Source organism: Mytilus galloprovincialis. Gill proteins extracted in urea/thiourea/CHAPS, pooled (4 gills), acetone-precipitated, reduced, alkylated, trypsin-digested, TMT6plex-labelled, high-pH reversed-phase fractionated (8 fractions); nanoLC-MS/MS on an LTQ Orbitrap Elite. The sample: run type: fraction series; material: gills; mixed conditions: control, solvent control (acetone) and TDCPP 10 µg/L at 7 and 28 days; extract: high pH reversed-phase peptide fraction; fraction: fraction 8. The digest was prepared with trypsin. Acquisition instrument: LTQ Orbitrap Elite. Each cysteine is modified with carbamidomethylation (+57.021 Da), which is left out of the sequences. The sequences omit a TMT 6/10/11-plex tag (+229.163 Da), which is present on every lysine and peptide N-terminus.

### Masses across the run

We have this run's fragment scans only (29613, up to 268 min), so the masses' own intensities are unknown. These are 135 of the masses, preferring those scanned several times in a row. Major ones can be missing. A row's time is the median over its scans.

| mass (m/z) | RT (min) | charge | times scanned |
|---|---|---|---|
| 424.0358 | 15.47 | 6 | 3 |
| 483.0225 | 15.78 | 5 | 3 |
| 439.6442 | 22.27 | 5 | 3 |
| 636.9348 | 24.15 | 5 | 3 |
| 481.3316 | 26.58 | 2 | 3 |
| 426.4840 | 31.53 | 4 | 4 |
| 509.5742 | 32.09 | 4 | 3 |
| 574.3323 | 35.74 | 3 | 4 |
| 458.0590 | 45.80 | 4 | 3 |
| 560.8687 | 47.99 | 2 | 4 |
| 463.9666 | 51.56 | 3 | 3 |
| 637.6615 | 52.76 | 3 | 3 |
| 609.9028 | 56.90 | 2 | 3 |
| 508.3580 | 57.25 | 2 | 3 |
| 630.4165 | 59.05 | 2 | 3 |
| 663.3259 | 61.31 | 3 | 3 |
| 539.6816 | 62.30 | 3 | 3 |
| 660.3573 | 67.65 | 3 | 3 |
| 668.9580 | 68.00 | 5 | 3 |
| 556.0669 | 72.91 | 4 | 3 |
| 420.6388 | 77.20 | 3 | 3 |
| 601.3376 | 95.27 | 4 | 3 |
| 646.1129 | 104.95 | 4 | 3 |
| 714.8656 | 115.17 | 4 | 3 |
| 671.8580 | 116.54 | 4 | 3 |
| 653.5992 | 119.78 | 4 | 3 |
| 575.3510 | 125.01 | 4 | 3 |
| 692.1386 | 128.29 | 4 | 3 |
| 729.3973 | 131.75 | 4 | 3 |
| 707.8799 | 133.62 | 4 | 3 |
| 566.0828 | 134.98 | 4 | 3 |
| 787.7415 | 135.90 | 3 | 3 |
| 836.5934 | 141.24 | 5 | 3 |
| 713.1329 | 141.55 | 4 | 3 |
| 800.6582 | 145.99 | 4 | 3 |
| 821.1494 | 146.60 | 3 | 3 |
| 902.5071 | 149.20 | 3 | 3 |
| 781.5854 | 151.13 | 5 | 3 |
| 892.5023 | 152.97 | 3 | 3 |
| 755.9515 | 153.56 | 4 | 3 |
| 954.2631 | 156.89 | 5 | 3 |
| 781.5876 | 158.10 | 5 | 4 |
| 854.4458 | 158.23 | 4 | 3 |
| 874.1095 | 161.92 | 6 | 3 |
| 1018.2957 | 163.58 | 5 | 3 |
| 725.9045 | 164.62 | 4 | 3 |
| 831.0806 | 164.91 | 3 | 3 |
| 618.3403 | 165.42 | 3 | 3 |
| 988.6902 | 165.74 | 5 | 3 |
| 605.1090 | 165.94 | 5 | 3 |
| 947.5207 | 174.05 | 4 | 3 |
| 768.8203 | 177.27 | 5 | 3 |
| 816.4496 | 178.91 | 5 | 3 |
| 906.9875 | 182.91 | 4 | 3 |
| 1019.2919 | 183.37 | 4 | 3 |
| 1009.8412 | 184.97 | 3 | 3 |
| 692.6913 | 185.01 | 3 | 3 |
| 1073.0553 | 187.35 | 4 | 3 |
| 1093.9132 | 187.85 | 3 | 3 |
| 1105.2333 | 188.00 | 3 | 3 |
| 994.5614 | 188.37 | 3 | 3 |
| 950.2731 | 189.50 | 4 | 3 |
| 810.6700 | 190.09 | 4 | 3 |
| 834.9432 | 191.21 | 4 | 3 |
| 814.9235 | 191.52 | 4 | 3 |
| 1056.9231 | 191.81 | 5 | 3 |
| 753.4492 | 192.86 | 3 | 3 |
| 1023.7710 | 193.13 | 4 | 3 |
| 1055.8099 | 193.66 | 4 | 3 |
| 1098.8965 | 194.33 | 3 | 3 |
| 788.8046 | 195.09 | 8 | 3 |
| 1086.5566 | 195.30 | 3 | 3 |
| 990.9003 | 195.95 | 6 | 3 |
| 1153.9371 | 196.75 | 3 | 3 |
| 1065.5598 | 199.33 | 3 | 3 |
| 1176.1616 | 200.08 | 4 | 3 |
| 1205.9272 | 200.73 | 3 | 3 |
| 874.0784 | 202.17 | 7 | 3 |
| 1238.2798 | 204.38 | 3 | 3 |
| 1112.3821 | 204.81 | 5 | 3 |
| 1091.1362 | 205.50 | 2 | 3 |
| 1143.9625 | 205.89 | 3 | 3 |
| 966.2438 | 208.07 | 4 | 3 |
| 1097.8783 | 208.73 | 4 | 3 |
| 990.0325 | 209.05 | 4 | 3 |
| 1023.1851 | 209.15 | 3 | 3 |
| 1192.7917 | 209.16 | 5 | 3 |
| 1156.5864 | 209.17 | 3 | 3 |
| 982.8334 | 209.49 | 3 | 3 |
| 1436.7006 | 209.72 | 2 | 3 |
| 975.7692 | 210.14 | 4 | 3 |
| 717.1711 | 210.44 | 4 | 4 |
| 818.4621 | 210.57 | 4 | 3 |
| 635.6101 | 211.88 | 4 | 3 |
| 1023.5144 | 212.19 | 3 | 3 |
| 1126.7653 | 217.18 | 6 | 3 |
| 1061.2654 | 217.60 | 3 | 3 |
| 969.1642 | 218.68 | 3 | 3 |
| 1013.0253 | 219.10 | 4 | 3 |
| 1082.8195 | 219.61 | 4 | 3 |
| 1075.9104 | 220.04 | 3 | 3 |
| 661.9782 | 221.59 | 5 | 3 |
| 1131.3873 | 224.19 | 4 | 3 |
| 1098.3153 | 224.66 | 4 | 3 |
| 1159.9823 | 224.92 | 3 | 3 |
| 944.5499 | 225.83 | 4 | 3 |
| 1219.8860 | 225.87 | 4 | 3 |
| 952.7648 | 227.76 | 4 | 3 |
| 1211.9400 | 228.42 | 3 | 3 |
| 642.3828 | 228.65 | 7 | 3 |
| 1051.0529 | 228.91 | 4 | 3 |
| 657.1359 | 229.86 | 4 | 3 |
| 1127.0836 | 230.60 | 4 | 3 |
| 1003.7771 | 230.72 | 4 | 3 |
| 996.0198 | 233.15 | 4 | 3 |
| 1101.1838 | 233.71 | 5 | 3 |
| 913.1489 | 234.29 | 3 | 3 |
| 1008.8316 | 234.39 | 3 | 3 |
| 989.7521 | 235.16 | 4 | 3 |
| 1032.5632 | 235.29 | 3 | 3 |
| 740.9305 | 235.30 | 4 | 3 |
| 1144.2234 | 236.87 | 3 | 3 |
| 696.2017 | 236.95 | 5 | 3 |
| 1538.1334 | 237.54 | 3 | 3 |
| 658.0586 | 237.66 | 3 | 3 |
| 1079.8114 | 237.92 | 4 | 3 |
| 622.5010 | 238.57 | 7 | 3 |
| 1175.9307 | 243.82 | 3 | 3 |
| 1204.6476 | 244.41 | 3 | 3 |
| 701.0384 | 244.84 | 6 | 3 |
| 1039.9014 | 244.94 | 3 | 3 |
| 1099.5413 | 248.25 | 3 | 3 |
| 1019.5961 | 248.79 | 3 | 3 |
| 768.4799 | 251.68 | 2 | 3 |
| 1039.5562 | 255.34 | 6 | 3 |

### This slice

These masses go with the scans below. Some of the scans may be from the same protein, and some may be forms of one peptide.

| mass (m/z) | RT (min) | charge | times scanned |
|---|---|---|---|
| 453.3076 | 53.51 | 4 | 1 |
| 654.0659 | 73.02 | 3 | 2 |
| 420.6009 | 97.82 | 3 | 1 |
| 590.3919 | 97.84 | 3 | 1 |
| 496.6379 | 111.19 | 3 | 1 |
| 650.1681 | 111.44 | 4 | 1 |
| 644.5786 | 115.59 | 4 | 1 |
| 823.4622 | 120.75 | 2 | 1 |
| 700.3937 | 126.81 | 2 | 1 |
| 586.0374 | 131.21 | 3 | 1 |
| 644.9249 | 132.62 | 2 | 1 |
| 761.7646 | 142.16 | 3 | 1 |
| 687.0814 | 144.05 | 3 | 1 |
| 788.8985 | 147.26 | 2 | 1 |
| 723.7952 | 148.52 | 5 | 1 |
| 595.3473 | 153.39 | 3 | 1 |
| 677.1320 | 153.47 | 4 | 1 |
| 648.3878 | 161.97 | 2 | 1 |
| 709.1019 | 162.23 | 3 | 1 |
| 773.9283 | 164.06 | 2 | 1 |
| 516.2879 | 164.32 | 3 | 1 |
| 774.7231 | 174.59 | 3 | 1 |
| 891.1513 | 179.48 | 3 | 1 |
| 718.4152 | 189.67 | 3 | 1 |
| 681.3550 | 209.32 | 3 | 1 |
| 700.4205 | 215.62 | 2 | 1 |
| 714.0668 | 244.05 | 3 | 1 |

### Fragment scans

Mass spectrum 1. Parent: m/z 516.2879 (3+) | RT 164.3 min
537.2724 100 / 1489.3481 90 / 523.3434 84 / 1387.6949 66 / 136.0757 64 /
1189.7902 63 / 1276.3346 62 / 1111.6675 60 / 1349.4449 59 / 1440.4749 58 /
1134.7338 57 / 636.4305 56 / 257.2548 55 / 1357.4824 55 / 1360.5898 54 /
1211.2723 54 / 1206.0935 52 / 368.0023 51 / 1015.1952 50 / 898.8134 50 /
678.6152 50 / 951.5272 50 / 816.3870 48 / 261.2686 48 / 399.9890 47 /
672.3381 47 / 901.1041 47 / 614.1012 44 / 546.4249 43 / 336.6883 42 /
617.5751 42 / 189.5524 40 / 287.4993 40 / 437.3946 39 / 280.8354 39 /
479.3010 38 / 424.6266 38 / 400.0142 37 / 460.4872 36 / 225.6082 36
Suggested sequence: FCYPNIFK (confidence 0.90)
From: Mitochondrial carrier (MGAL_10B090747, A0A8B6CZS1)
Explained peaks:
y2: 523.3434
y3: 636.4305
b2: 537.2724
a3: 672.3381
immonium Y: 136.0757

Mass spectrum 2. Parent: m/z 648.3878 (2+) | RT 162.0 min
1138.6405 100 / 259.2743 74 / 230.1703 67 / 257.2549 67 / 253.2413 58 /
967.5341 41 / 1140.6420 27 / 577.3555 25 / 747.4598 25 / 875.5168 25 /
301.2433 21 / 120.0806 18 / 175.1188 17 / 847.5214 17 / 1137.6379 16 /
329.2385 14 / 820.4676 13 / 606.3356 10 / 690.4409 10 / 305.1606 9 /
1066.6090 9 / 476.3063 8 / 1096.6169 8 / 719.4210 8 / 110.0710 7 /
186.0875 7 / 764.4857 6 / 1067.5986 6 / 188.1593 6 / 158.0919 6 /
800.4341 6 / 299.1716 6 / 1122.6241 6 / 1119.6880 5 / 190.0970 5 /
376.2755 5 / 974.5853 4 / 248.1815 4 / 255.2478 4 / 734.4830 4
Suggested sequence: VFTIGQVFR (confidence 0.99)
From: Aspartate--tRNA ligase, cytoplasmic (MGAL_10B051379, A0A8B6CA44)
Explained peaks:
y1: 175.1188
y5: 606.3356
y6: 719.4210
y7: 820.4676
y8: 967.5341
b1: 329.2385
b2: 476.3063
b3: 577.3555
b4: 690.4409
b5: 747.4598
b6: 875.5168
b7: 974.5853
y1-NH3: 158.0919
y2-NH3: 305.1606
a1: 301.2433
a6: 847.5214
IGQ internal: 299.1716
immonium F: 120.0806
whole tag: 230.1703

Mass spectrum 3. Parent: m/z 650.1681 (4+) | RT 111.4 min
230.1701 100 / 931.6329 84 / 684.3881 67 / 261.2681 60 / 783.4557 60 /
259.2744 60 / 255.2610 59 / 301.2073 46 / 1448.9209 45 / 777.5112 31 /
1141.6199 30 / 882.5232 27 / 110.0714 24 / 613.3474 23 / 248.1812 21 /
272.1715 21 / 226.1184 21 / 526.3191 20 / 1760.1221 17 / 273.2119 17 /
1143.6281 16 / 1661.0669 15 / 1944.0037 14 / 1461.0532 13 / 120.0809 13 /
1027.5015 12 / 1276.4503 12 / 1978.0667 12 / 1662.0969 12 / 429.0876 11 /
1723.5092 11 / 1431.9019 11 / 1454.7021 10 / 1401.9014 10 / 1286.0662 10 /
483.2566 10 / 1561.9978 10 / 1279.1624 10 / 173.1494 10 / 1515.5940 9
Suggested sequence: none found

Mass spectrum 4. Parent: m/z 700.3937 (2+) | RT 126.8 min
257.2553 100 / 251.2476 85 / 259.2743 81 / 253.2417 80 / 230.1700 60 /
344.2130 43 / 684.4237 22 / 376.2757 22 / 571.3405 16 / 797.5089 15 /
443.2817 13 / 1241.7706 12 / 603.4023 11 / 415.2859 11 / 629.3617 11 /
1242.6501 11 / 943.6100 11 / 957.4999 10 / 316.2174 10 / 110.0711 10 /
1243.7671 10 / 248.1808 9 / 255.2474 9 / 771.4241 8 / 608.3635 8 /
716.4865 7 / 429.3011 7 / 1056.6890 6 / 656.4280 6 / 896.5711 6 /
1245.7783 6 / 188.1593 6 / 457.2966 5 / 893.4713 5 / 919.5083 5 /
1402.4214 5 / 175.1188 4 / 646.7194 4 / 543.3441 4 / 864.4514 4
Suggested sequence: NVWYTMK (confidence 0.99)
From: alpha-L-fucosidase (MGAL_10B017145, A0A8B6GG04)
Explained peaks:
y1: 376.2757
y3: 608.3635
y4: 771.4241
y5: 957.4999
b1: 344.2130
b2: 443.2817
b3: 629.3617
b5: 893.4713
a1: 316.2174
a2: 415.2859
whole tag: 230.1700

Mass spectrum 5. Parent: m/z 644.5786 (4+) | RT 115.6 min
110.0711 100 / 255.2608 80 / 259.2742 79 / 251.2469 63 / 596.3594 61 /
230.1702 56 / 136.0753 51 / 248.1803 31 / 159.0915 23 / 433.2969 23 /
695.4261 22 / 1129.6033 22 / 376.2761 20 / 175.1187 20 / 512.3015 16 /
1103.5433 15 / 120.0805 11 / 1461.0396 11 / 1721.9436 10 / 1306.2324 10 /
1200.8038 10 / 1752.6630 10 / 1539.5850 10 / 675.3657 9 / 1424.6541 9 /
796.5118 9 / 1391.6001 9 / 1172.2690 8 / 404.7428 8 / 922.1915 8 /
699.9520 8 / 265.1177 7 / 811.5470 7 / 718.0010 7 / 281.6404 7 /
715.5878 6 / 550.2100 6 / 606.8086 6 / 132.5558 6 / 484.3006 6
Suggested sequence: GPQYQWGGHGVDMTHVYGK (confidence 0.90)
From: prostaglandin-endoperoxide synthase (MGAL_10B072841, A0A8B6H908)
Explained peaks:
y1: 376.2761
y2: 433.2969
y3: 596.3594
y4: 695.4261
b3: 512.3015
b4: 675.3657
b8: 1103.5433
immonium H: 110.0711
immonium Y: 136.0753
immonium W: 159.0915
whole tag: 230.1702

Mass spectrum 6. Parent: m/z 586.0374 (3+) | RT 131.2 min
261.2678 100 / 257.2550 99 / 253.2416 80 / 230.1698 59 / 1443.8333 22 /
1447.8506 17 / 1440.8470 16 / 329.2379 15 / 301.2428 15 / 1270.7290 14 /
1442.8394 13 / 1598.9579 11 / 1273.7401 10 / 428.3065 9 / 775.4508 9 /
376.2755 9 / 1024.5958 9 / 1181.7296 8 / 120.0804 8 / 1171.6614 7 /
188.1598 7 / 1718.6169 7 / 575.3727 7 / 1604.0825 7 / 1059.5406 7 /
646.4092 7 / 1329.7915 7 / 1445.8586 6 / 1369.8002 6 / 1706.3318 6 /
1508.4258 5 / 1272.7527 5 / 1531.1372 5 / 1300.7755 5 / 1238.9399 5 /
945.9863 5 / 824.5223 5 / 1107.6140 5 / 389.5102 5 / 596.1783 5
Suggested sequence: VVFAEFTKK (confidence 0.90)
From: High mobility group protein B1 (MGAL_10B077304, A0A8B6H1K1)
Explained peaks:
y1: 376.2755
y6: 1181.7296
b1: 329.2379
b2: 428.3065
b3: 575.3727
b4: 646.4092
b5: 775.4508
a1: 301.2428
immonium F: 120.0804
whole tag: 230.1698

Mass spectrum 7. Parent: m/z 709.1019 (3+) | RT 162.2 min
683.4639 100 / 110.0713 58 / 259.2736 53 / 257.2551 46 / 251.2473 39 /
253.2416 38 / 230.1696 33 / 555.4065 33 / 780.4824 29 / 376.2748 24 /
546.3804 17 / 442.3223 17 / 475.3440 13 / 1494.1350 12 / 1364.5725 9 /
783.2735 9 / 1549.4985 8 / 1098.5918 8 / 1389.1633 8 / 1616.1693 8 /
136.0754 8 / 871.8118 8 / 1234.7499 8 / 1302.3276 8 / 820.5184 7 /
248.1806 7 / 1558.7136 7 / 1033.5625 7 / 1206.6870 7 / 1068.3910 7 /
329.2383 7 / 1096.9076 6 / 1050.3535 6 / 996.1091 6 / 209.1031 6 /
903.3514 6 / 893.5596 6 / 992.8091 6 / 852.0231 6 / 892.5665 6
Suggested sequence: VLLQHAVNQLAYAVK (confidence 0.99)
From: Uncharacterized protein (MGAL_10B066915, A0A8B6GLU9)
Explained peaks:
y1: 376.2748
y2: 475.3440
y3: 546.3804
y5: 780.4824
y6: 893.5596
b1: 329.2383
b2: 442.3223
b3: 555.4065
b4: 683.4639
b5: 820.5184
HA internal: 209.1031
immonium H: 110.0713
immonium Y: 136.0754
whole tag: 230.1696

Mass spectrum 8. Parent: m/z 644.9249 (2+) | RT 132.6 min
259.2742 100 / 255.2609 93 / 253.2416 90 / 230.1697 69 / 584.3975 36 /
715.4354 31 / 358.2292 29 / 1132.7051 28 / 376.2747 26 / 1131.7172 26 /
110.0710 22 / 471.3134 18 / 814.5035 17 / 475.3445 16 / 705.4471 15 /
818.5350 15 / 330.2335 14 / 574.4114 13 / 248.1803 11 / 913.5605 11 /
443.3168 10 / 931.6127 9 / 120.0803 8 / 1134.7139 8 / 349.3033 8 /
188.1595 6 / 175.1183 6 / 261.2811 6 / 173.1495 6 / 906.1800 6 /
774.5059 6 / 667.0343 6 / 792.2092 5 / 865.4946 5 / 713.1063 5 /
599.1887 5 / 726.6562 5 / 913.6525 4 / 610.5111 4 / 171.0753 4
Suggested sequence: QLIMVVK (confidence 0.99)
From: Clathrin heavy chain (MGAL_10B026917, A0A8B6GYC9)
Explained peaks:
y1: 376.2747
y2: 475.3445
y3: 574.4114
y4: 705.4471
y5: 818.5350
y6: 931.6127
b1: 358.2292
b2: 471.3134
b3: 584.3975
b4: 715.4354
b5: 814.5035
b6: 913.5605
a1: 330.2335
a2: 443.3168
whole tag: 230.1697

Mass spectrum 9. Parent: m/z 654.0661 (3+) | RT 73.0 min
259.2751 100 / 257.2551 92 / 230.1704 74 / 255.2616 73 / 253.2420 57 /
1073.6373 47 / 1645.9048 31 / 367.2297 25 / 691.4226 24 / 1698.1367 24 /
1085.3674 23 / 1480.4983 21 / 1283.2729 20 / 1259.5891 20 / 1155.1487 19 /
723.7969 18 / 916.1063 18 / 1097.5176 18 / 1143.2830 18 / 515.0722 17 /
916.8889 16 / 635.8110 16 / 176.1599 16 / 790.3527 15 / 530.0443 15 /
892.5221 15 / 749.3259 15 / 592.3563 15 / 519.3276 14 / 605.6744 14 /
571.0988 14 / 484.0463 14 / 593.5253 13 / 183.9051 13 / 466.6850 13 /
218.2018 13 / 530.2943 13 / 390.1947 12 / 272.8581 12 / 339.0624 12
Suggested sequence: HYKPVSVVSEK (confidence 0.90)
From: Actin-modulator (MGAL_10B082711, A0A8B6HGI4)
Explained peaks:
y3: 592.3563
y4: 691.4226
y8: 1073.6373
b1: 367.2297
b2: 530.2943
whole tag: 230.1704

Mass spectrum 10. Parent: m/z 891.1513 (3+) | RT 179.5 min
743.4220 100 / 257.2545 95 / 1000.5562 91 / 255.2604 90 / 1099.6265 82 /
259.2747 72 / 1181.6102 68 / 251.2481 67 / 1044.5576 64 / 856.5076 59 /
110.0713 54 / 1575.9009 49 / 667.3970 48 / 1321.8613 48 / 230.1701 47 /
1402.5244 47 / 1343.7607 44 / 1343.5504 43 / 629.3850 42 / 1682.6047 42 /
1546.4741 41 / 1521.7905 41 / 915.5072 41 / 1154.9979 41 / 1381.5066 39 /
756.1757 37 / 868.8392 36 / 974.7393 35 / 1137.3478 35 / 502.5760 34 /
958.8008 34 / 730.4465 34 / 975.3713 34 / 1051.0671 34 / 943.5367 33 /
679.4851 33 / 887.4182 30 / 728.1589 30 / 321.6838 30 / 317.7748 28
Suggested sequence: SLAQNISGVIMFHETFYQK (confidence 0.99)
From: Fructose-bisphosphate aldolase (MGAL_10B028849, A0A8B6BVI8)
Explained peaks:
y3: 667.3970
y5: 915.5072
y6: 1044.5576
y7: 1181.6102
b4: 629.3850
b5: 743.4220
b6: 856.5076
b7: 943.5367
b8: 1000.5562
b9: 1099.6265
b11: 1343.7607
immonium H: 110.0713
whole tag: 230.1701

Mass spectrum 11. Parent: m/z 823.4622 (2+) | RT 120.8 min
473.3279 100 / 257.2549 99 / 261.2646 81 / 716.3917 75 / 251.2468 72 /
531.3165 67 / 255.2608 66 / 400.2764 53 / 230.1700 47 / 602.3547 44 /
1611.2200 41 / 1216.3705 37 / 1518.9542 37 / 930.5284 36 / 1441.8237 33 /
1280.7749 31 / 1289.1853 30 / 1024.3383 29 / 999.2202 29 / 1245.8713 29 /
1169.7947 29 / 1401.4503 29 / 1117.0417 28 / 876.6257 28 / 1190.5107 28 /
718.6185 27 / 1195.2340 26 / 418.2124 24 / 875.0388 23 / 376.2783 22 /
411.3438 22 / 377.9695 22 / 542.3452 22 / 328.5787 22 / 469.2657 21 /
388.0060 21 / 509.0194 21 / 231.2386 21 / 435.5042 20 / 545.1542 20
Suggested sequence: GIMANPICSPK (confidence 0.50); or GLMANPICSPK (confidence 0.50)
These differ only by I and L, which have the same mass.
From: prostaglandin-endoperoxide synthase (MGAL_10B072841, A0A8B6H908)
Explained peaks (top candidate):
y1: 376.2783
y2: 473.3279
y6: 930.5284
b2: 400.2764
b3: 531.3165
b4: 602.3547
b5: 716.3917
y3-H2O: 542.3452
whole tag: 230.1700

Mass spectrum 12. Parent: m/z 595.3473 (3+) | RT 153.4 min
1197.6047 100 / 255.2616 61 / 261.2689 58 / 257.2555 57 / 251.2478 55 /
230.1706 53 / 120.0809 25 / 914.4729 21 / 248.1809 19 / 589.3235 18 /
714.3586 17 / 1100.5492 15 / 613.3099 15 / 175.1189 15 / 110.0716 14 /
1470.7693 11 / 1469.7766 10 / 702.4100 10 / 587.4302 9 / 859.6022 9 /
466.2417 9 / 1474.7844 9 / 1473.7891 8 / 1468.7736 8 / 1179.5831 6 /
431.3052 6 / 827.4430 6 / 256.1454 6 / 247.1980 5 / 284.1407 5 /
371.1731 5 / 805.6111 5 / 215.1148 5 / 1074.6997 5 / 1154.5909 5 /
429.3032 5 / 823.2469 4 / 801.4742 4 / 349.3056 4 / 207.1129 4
Suggested sequence: KPWSLTFSFGR (confidence 0.99)
From: Fructose-bisphosphate aldolase (MGAL_10B028849, A0A8B6BVI8)
Explained peaks:
y1: 175.1189
y4: 466.2417
y5: 613.3099
y6: 714.3586
y7: 827.4430
y8: 914.4729
y9: 1100.5492
y10: 1197.6047
b1: 587.4302
y2-NH3: 215.1148
PWS internal: 371.1731
immonium F: 120.0809
whole tag: 230.1706

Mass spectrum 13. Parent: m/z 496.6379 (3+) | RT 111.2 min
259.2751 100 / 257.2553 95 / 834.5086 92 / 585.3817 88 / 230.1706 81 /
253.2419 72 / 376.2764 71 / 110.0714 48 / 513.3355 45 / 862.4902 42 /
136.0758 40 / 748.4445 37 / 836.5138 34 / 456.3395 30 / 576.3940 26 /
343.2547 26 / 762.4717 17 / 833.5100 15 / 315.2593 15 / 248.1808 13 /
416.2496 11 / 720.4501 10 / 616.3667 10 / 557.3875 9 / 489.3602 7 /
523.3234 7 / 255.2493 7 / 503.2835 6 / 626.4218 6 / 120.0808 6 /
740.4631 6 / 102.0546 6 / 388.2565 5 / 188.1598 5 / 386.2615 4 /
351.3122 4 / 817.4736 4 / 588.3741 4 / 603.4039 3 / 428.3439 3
Suggested sequence: ILEYNLHK (confidence 0.99)
From: CCHC-type domain-containing protein (MGAL_10B061343, A0A8B6F950)
Explained peaks:
y1: 376.2764
y2: 513.3355
y3: 626.4218
y4: 740.4631
b1: 343.2547
b2: 456.3395
b3: 585.3817
b4: 748.4445
b5: 862.4902
a1: 315.2593
a2: 428.3439
a3: 557.3875
a4: 720.4501
immonium E: 102.0546
immonium H: 110.0714
immonium Y: 136.0758
whole tag: 230.1706

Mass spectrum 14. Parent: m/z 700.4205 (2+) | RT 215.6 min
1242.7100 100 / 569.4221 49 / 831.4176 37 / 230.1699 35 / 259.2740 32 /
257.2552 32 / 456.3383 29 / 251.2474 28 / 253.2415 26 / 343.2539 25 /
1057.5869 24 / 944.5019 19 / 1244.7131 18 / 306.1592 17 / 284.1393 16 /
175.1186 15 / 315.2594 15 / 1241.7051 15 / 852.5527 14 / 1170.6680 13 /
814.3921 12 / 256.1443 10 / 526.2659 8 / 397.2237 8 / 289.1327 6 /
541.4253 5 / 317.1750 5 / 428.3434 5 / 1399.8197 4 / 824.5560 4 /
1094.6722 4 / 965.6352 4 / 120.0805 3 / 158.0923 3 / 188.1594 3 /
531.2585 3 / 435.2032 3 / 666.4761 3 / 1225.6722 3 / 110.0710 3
Suggested sequence: LLLPWLEMR (confidence 0.99)
From: Clathrin heavy chain (MGAL_10B026917, A0A8B6GYC9)
Explained peaks:
y1: 175.1186
y2: 306.1592
y3: 435.2032
y6: 831.4176
y7: 944.5019
y8: 1057.5869
b1: 343.2539
b2: 456.3383
b3: 569.4221
b4: 666.4761
b5: 852.5527
b6: 965.6352
b7: 1094.6722
y1-NH3: 158.0923
y2-NH3: 289.1327
y4-NH3: 531.2585
y6-NH3: 814.3921
a1: 315.2594
a2: 428.3434
a3: 541.4253
a5: 824.5560
PW-CO internal: 256.1443
PW internal: 284.1393
LPW internal: 397.2237
PWLE internal: 526.2659
whole tag: 230.1699

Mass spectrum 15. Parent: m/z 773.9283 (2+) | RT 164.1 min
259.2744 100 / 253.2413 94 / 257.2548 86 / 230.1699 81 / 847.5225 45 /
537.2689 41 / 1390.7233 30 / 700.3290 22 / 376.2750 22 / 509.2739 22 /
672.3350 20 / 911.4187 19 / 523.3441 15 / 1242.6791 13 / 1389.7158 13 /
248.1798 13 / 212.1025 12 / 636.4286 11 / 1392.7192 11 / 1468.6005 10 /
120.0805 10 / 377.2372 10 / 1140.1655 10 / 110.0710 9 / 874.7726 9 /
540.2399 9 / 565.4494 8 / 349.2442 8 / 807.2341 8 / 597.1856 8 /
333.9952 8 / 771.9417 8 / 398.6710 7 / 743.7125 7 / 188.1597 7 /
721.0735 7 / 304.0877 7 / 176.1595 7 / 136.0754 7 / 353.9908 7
Same neutral mass as scan 1, at another charge and at about the same time. Recurring here: that scan's b2, y2 and y3.
Suggested sequence: FCYPNIFK (confidence 0.99)
From: Mitochondrial carrier (MGAL_10B090747, A0A8B6CZS1)
Explained peaks:
y1: 376.2750
y2: 523.3441
y3: 636.4286
y5: 847.5225
b1: 377.2372
b2: 537.2689
b3: 700.3290
b5: 911.4187
a1: 349.2442
a2: 509.2739
a3: 672.3350
immonium F: 120.0805
immonium Y: 136.0754
whole tag: 230.1699

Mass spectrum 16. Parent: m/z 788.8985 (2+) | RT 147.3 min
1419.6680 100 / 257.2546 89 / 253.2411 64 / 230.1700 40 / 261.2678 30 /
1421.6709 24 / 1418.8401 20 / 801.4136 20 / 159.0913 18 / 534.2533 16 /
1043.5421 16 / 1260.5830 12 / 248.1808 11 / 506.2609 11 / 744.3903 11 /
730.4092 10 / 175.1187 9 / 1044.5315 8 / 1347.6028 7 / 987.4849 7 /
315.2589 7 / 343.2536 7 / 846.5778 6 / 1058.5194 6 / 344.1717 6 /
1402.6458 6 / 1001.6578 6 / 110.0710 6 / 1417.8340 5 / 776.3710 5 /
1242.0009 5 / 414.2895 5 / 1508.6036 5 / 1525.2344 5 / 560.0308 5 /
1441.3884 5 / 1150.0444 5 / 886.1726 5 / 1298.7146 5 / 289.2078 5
Suggested sequence: SGCPLGWATGWR (confidence 0.99)
From: Dehydrogenase/reductase SDR family member 12 (MGAL_10B079616, A0A8B6D5G0)
Explained peaks:
y1: 175.1187
y6: 776.3710
y9: 1043.5421
y11: 1260.5830
b3: 534.2533
b5: 744.3903
b6: 801.4136
b7: 987.4849
b8: 1058.5194
y2-NH3: 344.1717
a1: 289.2078
a3: 506.2609
immonium W: 159.0913
whole tag: 230.1700

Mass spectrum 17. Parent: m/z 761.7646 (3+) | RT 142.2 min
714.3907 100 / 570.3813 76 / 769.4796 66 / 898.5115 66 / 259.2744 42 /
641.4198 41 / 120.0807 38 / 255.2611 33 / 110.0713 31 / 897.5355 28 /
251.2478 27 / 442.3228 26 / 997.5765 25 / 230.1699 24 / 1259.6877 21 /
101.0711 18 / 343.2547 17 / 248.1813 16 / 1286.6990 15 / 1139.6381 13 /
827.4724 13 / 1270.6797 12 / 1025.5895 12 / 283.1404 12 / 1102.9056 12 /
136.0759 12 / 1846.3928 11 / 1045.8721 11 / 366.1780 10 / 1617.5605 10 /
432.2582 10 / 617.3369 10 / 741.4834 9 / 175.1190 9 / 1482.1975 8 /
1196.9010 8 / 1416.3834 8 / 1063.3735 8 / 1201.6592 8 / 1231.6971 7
Suggested sequence: LVQAQQQGGFVAIPANTVGR (confidence 0.99)
From: Toll interacting protein (W5XU87)
Explained peaks:
y1: 175.1190
y4: 432.2582
y6: 617.3369
y7: 714.3907
y8: 827.4724
y9: 898.5115
y10: 997.5765
y12: 1201.6592
b1: 343.2547
b2: 442.3228
b3: 570.3813
b4: 641.4198
b5: 769.4796
b6: 897.5355
b7: 1025.5895
b9: 1139.6381
b10: 1286.6990
a5: 741.4834
PAN internal: 283.1404
immonium Q: 101.0711
immonium F: 120.0807
whole tag: 230.1699

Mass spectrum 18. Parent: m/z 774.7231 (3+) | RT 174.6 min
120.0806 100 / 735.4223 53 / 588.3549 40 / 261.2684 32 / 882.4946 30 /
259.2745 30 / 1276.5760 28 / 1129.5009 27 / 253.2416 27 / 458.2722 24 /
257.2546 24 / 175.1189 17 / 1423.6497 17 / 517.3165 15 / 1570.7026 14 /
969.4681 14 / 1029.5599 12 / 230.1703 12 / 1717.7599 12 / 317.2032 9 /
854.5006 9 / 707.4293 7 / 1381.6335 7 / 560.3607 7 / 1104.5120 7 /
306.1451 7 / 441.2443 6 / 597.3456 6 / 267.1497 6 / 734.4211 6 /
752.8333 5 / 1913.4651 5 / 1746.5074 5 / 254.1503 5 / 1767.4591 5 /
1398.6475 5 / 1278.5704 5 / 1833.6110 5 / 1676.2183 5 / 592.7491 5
Suggested sequence: SLSAFFFFCNEERPSVR (confidence 0.99)
From: High mobility group protein B1 (MGAL_10B077304, A0A8B6H1K1)
Explained peaks:
y1: 175.1189
y4: 458.2722
b1: 317.2032
b3: 517.3165
b4: 588.3549
b5: 735.4223
b6: 882.4946
b7: 1029.5599
y4-NH3: 441.2443
y5-NH3: 597.3456
y8-NH3: 969.4681
y9-NH3: 1129.5009
y10-NH3: 1276.5760
y11-NH3: 1423.6497
y12-NH3: 1570.7026
a4: 560.3607
a5: 707.4293
a6: 854.5006
SAF internal: 306.1451
immonium F: 120.0806
whole tag: 230.1703

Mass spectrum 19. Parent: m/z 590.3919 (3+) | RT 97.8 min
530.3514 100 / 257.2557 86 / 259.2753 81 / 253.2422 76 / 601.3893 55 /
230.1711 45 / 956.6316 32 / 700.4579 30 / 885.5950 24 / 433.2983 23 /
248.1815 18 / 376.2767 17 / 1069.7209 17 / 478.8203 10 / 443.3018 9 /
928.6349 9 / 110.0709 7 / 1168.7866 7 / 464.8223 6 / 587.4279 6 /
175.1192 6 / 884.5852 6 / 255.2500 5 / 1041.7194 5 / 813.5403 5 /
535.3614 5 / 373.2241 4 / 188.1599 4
Suggested sequence: KIANAIVAPGK (confidence 0.99)
From: Fructose-bisphosphate aldolase (MGAL_10B028849, A0A8B6BVI8)
Explained peaks:
y1: 376.2767
y2: 433.2983
y3: 530.3514
y4: 601.3893
y5: 700.4579
y6: 813.5403
y7: 884.5852
b1: 587.4279
b4: 885.5950
b4++: 443.3018
b5: 956.6316
b5++: 478.8203
b6: 1069.7209
b6++: 535.3614
b7: 1168.7866
a5: 928.6349
a6: 1041.7194
whole tag: 230.1711

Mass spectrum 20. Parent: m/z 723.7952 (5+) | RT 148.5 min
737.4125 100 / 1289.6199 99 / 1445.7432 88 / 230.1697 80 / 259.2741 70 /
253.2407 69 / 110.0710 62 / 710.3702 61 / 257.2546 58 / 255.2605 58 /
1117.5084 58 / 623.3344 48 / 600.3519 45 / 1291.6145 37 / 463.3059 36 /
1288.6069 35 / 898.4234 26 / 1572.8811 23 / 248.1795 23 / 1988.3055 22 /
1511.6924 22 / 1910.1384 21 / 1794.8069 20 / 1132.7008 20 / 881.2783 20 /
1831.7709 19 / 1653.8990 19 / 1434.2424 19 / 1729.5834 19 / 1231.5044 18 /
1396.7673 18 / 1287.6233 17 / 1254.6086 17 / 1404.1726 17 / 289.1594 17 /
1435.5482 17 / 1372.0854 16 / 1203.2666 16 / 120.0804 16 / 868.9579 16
Suggested sequence: ALADHHVFLEGTLLKPNMVTAGMSCSK (confidence 0.90)
From: Fructose-bisphosphate aldolase (MGAL_10B028849, A0A8B6BVI8)
Explained peaks:
y2: 463.3059
y3: 623.3344
y4: 710.3702
y6: 898.4234
y12: 1511.6924
b4: 600.3519
b5: 737.4125
immonium H: 110.0710
immonium F: 120.0804
whole tag: 230.1697

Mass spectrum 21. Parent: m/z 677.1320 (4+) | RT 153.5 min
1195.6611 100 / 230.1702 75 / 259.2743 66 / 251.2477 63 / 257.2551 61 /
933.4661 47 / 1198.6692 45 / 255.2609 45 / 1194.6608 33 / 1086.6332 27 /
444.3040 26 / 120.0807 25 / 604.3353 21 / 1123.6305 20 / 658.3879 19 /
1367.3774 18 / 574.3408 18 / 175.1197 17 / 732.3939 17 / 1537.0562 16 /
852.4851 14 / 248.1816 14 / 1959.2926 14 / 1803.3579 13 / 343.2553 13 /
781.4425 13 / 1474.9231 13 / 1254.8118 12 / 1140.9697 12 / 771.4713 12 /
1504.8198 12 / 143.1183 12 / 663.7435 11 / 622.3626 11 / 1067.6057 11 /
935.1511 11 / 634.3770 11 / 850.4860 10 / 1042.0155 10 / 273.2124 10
Suggested sequence: ITCQSGGISEKPAFLATLTPR (confidence 0.90)
From: Putative C1q domain containing protein MgC1q8 (MgC1q8, F0V445)
Explained peaks:
y1: 175.1197
y6: 658.3879
y7: 771.4713
y10: 1086.6332
b1: 343.2553
b2: 444.3040
b3: 604.3353
b4: 732.3939
b7: 933.4661
SEK internal: 574.3408
immonium F: 120.0807
whole tag: 230.1702

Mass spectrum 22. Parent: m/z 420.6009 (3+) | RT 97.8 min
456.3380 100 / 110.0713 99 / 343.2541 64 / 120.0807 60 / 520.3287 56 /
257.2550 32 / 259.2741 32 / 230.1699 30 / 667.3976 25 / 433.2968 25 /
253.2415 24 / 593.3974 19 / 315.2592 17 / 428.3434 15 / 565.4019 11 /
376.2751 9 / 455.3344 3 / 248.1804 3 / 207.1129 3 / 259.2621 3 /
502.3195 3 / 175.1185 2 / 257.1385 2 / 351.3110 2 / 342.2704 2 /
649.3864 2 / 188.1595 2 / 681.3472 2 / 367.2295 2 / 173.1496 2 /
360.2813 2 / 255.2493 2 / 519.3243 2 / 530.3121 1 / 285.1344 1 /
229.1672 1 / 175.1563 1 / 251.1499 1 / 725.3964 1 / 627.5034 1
Suggested sequence: LLHFSGK (confidence 0.99)
From: Actin-modulator (MGAL_10B082711, A0A8B6HGI4)
Explained peaks:
y1: 376.2751
y2: 433.2968
y3: 520.3287
y4: 667.3976
b1: 343.2541
b2: 456.3380
b3: 593.3974
y3-H2O: 502.3195
y4-H2O: 649.3864
a1: 315.2592
a2: 428.3434
a3: 565.4019
LH internal: 251.1499
HF-CO internal: 257.1385
HF internal: 285.1344
immonium H: 110.0713
immonium F: 120.0807
whole tag: 230.1699

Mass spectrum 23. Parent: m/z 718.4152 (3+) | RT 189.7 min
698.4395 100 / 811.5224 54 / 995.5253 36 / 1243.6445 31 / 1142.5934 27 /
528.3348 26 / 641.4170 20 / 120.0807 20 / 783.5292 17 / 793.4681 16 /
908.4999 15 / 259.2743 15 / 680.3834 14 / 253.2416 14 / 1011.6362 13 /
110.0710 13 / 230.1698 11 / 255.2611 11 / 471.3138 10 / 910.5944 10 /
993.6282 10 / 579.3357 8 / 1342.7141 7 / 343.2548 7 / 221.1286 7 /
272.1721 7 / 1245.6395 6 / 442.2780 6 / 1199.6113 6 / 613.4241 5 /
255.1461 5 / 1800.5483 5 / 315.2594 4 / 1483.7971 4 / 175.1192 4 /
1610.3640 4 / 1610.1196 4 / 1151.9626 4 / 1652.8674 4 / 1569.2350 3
Suggested sequence: IQGLGLVTFSDLTHGLPR (confidence 0.99)
From: MORN repeat-containing protein 4 (MGAL_10B035086, A0A8B6GRF6)
Explained peaks:
y1: 175.1192
y2: 272.1721
y4: 442.2780
y5: 579.3357
y6: 680.3834
y7: 793.4681
y8: 908.4999
y9: 995.5253
y10: 1142.5934
y11: 1243.6445
y12: 1342.7141
b1: 343.2548
b2: 471.3138
b3: 528.3348
b4: 641.4170
b5: 698.4395
b6: 811.5224
b7: 910.5944
b8: 1011.6362
y2-NH3: 255.1461
b8-H2O: 993.6282
a1: 315.2594
a4: 613.4241
a6: 783.5292
immonium H: 110.0710
immonium F: 120.0807
whole tag: 230.1698

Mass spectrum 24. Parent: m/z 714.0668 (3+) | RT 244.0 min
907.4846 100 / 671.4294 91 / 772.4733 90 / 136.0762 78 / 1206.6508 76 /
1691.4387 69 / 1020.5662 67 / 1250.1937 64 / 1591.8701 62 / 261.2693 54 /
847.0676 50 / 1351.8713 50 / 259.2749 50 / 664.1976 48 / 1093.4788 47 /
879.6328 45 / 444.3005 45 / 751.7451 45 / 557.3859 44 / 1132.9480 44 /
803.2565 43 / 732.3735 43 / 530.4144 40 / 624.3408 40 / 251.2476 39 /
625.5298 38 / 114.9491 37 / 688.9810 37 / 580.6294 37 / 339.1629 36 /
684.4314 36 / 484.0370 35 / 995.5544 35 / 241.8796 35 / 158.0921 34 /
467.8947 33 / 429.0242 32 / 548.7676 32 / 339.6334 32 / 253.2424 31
Suggested sequence: ITLNTYNALFELLTER (confidence 0.90)
From: BEACH-type PH domain-containing protein (MGAL_10B016791, A0A8B6HF22)
Explained peaks:
y7: 907.4846
y8: 1020.5662
b2: 444.3005
b3: 557.3859
b4: 671.4294
b5: 772.4733
y1-NH3: 158.0921
immonium Y: 136.0762

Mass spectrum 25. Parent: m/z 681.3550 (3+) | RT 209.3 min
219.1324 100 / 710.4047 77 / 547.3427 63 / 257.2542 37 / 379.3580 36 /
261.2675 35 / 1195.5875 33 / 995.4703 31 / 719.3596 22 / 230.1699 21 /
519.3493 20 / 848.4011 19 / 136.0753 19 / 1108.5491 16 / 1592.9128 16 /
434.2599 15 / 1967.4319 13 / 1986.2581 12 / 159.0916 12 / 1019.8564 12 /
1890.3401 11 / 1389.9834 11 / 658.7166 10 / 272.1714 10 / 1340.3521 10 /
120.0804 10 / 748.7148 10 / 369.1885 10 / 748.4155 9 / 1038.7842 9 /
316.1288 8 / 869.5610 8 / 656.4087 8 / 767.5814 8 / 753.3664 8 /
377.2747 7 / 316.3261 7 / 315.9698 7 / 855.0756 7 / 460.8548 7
Suggested sequence: FGLYHSLFEWFNPR (confidence 0.99)
From: alpha-L-fucosidase (MGAL_10B017145, A0A8B6GG04)
Explained peaks:
y2: 272.1714
y5: 719.3596
y6: 848.4011
y7: 995.4703
y8: 1108.5491
y9: 1195.5875
b2: 434.2599
b3: 547.3427
b4: 710.4047
y3-NH3: 369.1885
a3: 519.3493
EW internal: 316.1288
immonium F: 120.0804
immonium Y: 136.0753
immonium W: 159.0916
whole tag: 230.1699

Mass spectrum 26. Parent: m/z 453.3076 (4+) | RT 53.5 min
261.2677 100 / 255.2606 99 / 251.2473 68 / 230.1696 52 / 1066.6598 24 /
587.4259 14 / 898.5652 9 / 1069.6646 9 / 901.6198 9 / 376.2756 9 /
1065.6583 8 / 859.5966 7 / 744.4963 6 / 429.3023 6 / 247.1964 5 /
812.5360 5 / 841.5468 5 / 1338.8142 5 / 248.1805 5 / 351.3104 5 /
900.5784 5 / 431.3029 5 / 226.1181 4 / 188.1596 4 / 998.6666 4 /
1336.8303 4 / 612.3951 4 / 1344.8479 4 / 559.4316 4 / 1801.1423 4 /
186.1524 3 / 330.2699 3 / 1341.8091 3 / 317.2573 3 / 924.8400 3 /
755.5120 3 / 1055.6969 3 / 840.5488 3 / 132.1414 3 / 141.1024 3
Suggested sequence: KPAGPPAKK (confidence 0.90)
From: High mobility group protein B1 (MGAL_10B077304, A0A8B6H1K1)
Explained peaks:
y1: 376.2756
y4: 901.6198
y5: 998.6666
y6: 1055.6969
y8++: 612.3951
b1: 587.4259
b3: 755.5120
b4: 812.5360
a1: 559.4316
whole tag: 230.1696

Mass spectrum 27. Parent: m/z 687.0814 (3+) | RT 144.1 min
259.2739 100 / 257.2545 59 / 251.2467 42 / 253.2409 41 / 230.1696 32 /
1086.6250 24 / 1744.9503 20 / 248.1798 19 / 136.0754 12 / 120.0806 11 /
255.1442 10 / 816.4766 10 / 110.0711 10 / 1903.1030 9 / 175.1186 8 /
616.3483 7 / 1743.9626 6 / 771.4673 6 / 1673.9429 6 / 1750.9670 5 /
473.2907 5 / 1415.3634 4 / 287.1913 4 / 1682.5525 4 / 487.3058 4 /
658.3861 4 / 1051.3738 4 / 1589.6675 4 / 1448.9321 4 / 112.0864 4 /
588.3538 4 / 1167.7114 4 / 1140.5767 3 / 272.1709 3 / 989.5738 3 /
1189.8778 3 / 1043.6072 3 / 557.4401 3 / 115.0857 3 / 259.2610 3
Relative to scan 21, this peptide measures about 646.28 Da lighter. The peaks in common include that scan's y1, y6, y7 and y10. Moved by the same mass: scan 21's b7 to 287.1913 (b1 here).
Suggested sequence: GISEKPAFLATLTPR (confidence 0.99)
From: Putative C1q domain containing protein MgC1q8 (MgC1q8, F0V445)
Explained peaks:
y1: 175.1186
y2: 272.1709
y6: 658.3861
y7: 771.4673
y9: 989.5738
y10: 1086.6250
b1: 287.1913
b3: 487.3058
b4: 616.3483
y2-NH3: 255.1442
a4: 588.3538
immonium R-NH3: 112.0864
immonium F: 120.0806
whole tag: 230.1696

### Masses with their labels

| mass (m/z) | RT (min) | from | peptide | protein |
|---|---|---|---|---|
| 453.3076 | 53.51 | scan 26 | KPAGPPAKK | High mobility group protein B1 (A0A8B6H1K1) |
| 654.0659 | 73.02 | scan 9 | HYKPVSVVSEK | Actin-modulator (A0A8B6HGI4) |
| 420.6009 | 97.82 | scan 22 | LLHFSGK | Actin-modulator (A0A8B6HGI4) |
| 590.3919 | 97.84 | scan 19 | KIANAIVAPGK | Fructose-bisphosphate aldolase (A0A8B6BVI8) |
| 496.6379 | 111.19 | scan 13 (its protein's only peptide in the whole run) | ILEYNLHK | CCHC-type domain-containing protein (A0A8B6F950) (rests on one peptide) |
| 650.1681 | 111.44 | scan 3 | unlabelled | - |
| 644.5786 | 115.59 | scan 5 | GPQYQWGGHGVDMTHVYGK | prostaglandin-endoperoxide synthase (A0A8B6H908) |
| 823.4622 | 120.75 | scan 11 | GIMANPICSPK (I or L uncertain) | prostaglandin-endoperoxide synthase (A0A8B6H908) |
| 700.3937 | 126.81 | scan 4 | NVWYTMK | alpha-L-fucosidase (A0A8B6GG04) |
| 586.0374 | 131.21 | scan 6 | VVFAEFTKK | High mobility group protein B1 (A0A8B6H1K1) |
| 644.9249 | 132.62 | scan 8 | QLIMVVK | Clathrin heavy chain (A0A8B6GYC9) |
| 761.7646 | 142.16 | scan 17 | LVQAQQQGGFVAIPANTVGR | Toll interacting protein (W5XU87) |
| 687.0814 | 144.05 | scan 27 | GISEKPAFLATLTPR | MgC1q8 |
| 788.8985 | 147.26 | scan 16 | SGCPLGWATGWR | Dehydrogenase/reductase SDR family member 12 (A0A8B6D5G0) |
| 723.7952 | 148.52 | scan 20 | ALADHHVFLEGTLLKPNMVTAGMSCSK | Fructose-bisphosphate aldolase (A0A8B6BVI8) |
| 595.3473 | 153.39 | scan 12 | KPWSLTFSFGR | Fructose-bisphosphate aldolase (A0A8B6BVI8) |
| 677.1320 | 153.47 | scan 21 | ITCQSGGISEKPAFLATLTPR | MgC1q8 |
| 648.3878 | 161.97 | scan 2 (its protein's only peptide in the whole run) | VFTIGQVFR | Aspartate--tRNA ligase, cytoplasmic (A0A8B6CA44) (rests on one peptide) |
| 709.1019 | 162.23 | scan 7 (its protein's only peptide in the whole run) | VLLQHAVNQLAYAVK | Uncharacterized protein (A0A8B6GLU9) (rests on one peptide) |
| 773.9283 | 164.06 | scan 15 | FCYPNIFK | Mitochondrial carrier (A0A8B6CZS1) |
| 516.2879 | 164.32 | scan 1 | FCYPNIFK | Mitochondrial carrier (A0A8B6CZS1) |
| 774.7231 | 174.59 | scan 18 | SLSAFFFFCNEERPSVR | High mobility group protein B1 (A0A8B6H1K1) |
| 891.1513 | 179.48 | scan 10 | SLAQNISGVIMFHETFYQK | Fructose-bisphosphate aldolase (A0A8B6BVI8) |
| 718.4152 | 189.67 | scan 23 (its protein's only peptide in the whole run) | IQGLGLVTFSDLTHGLPR | MORN repeat-containing protein 4 (A0A8B6GRF6) (rests on one peptide) |
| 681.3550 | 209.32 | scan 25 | FGLYHSLFEWFNPR | alpha-L-fucosidase (A0A8B6GG04) |
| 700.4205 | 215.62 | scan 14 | LLLPWLEMR | Clathrin heavy chain (A0A8B6GYC9) |
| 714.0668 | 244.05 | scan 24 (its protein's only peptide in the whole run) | ITLNTYNALFELLTER | BEACH-type PH domain-containing protein (A0A8B6HF22) (rests on one peptide) |

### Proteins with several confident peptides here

- Scans 4 and 25: 2 peptides of alpha-L-fucosidase (MGAL_10B017145, A0A8B6GG04). These scans cover residues 163-176 and 369-375 of its 456 residues.
- Scans 5 and 11: 2 peptides of prostaglandin-endoperoxide synthase (MGAL_10B072841, A0A8B6H908). These scans cover residues 204-222 and 517-527 of its 584 residues.
- Scans 6, 18 and 26: 3 peptides of High mobility group protein B1 (MGAL_10B077304, A0A8B6H1K1). These scans cover residues 35-43, 100-116 and 172-180 of its 205 residues.
- Scans 8 and 14: 2 peptides of Clathrin heavy chain (MGAL_10B026917, A0A8B6GYC9). These scans cover residues 837-843 and 863-871 of its 1681 residues.
- Scans 9 and 22: 2 peptides of Actin-modulator (MGAL_10B082711, A0A8B6HGI4). These scans cover residues 169-175 and 345-355 of its 367 residues.
- Scans 10, 12, 19 and 20: 4 peptides of Fructose-bisphosphate aldolase (MGAL_10B028849, A0A8B6BVI8). These scans cover residues 20-30, 71-89, 218-244 and 296-306 of its 365 residues.
- Scans 21 and 27: 2 peptides of Putative C1q domain containing protein MgC1q8 (MgC1q8, F0V445). These scans cover residues 63-83 of its 199 residues.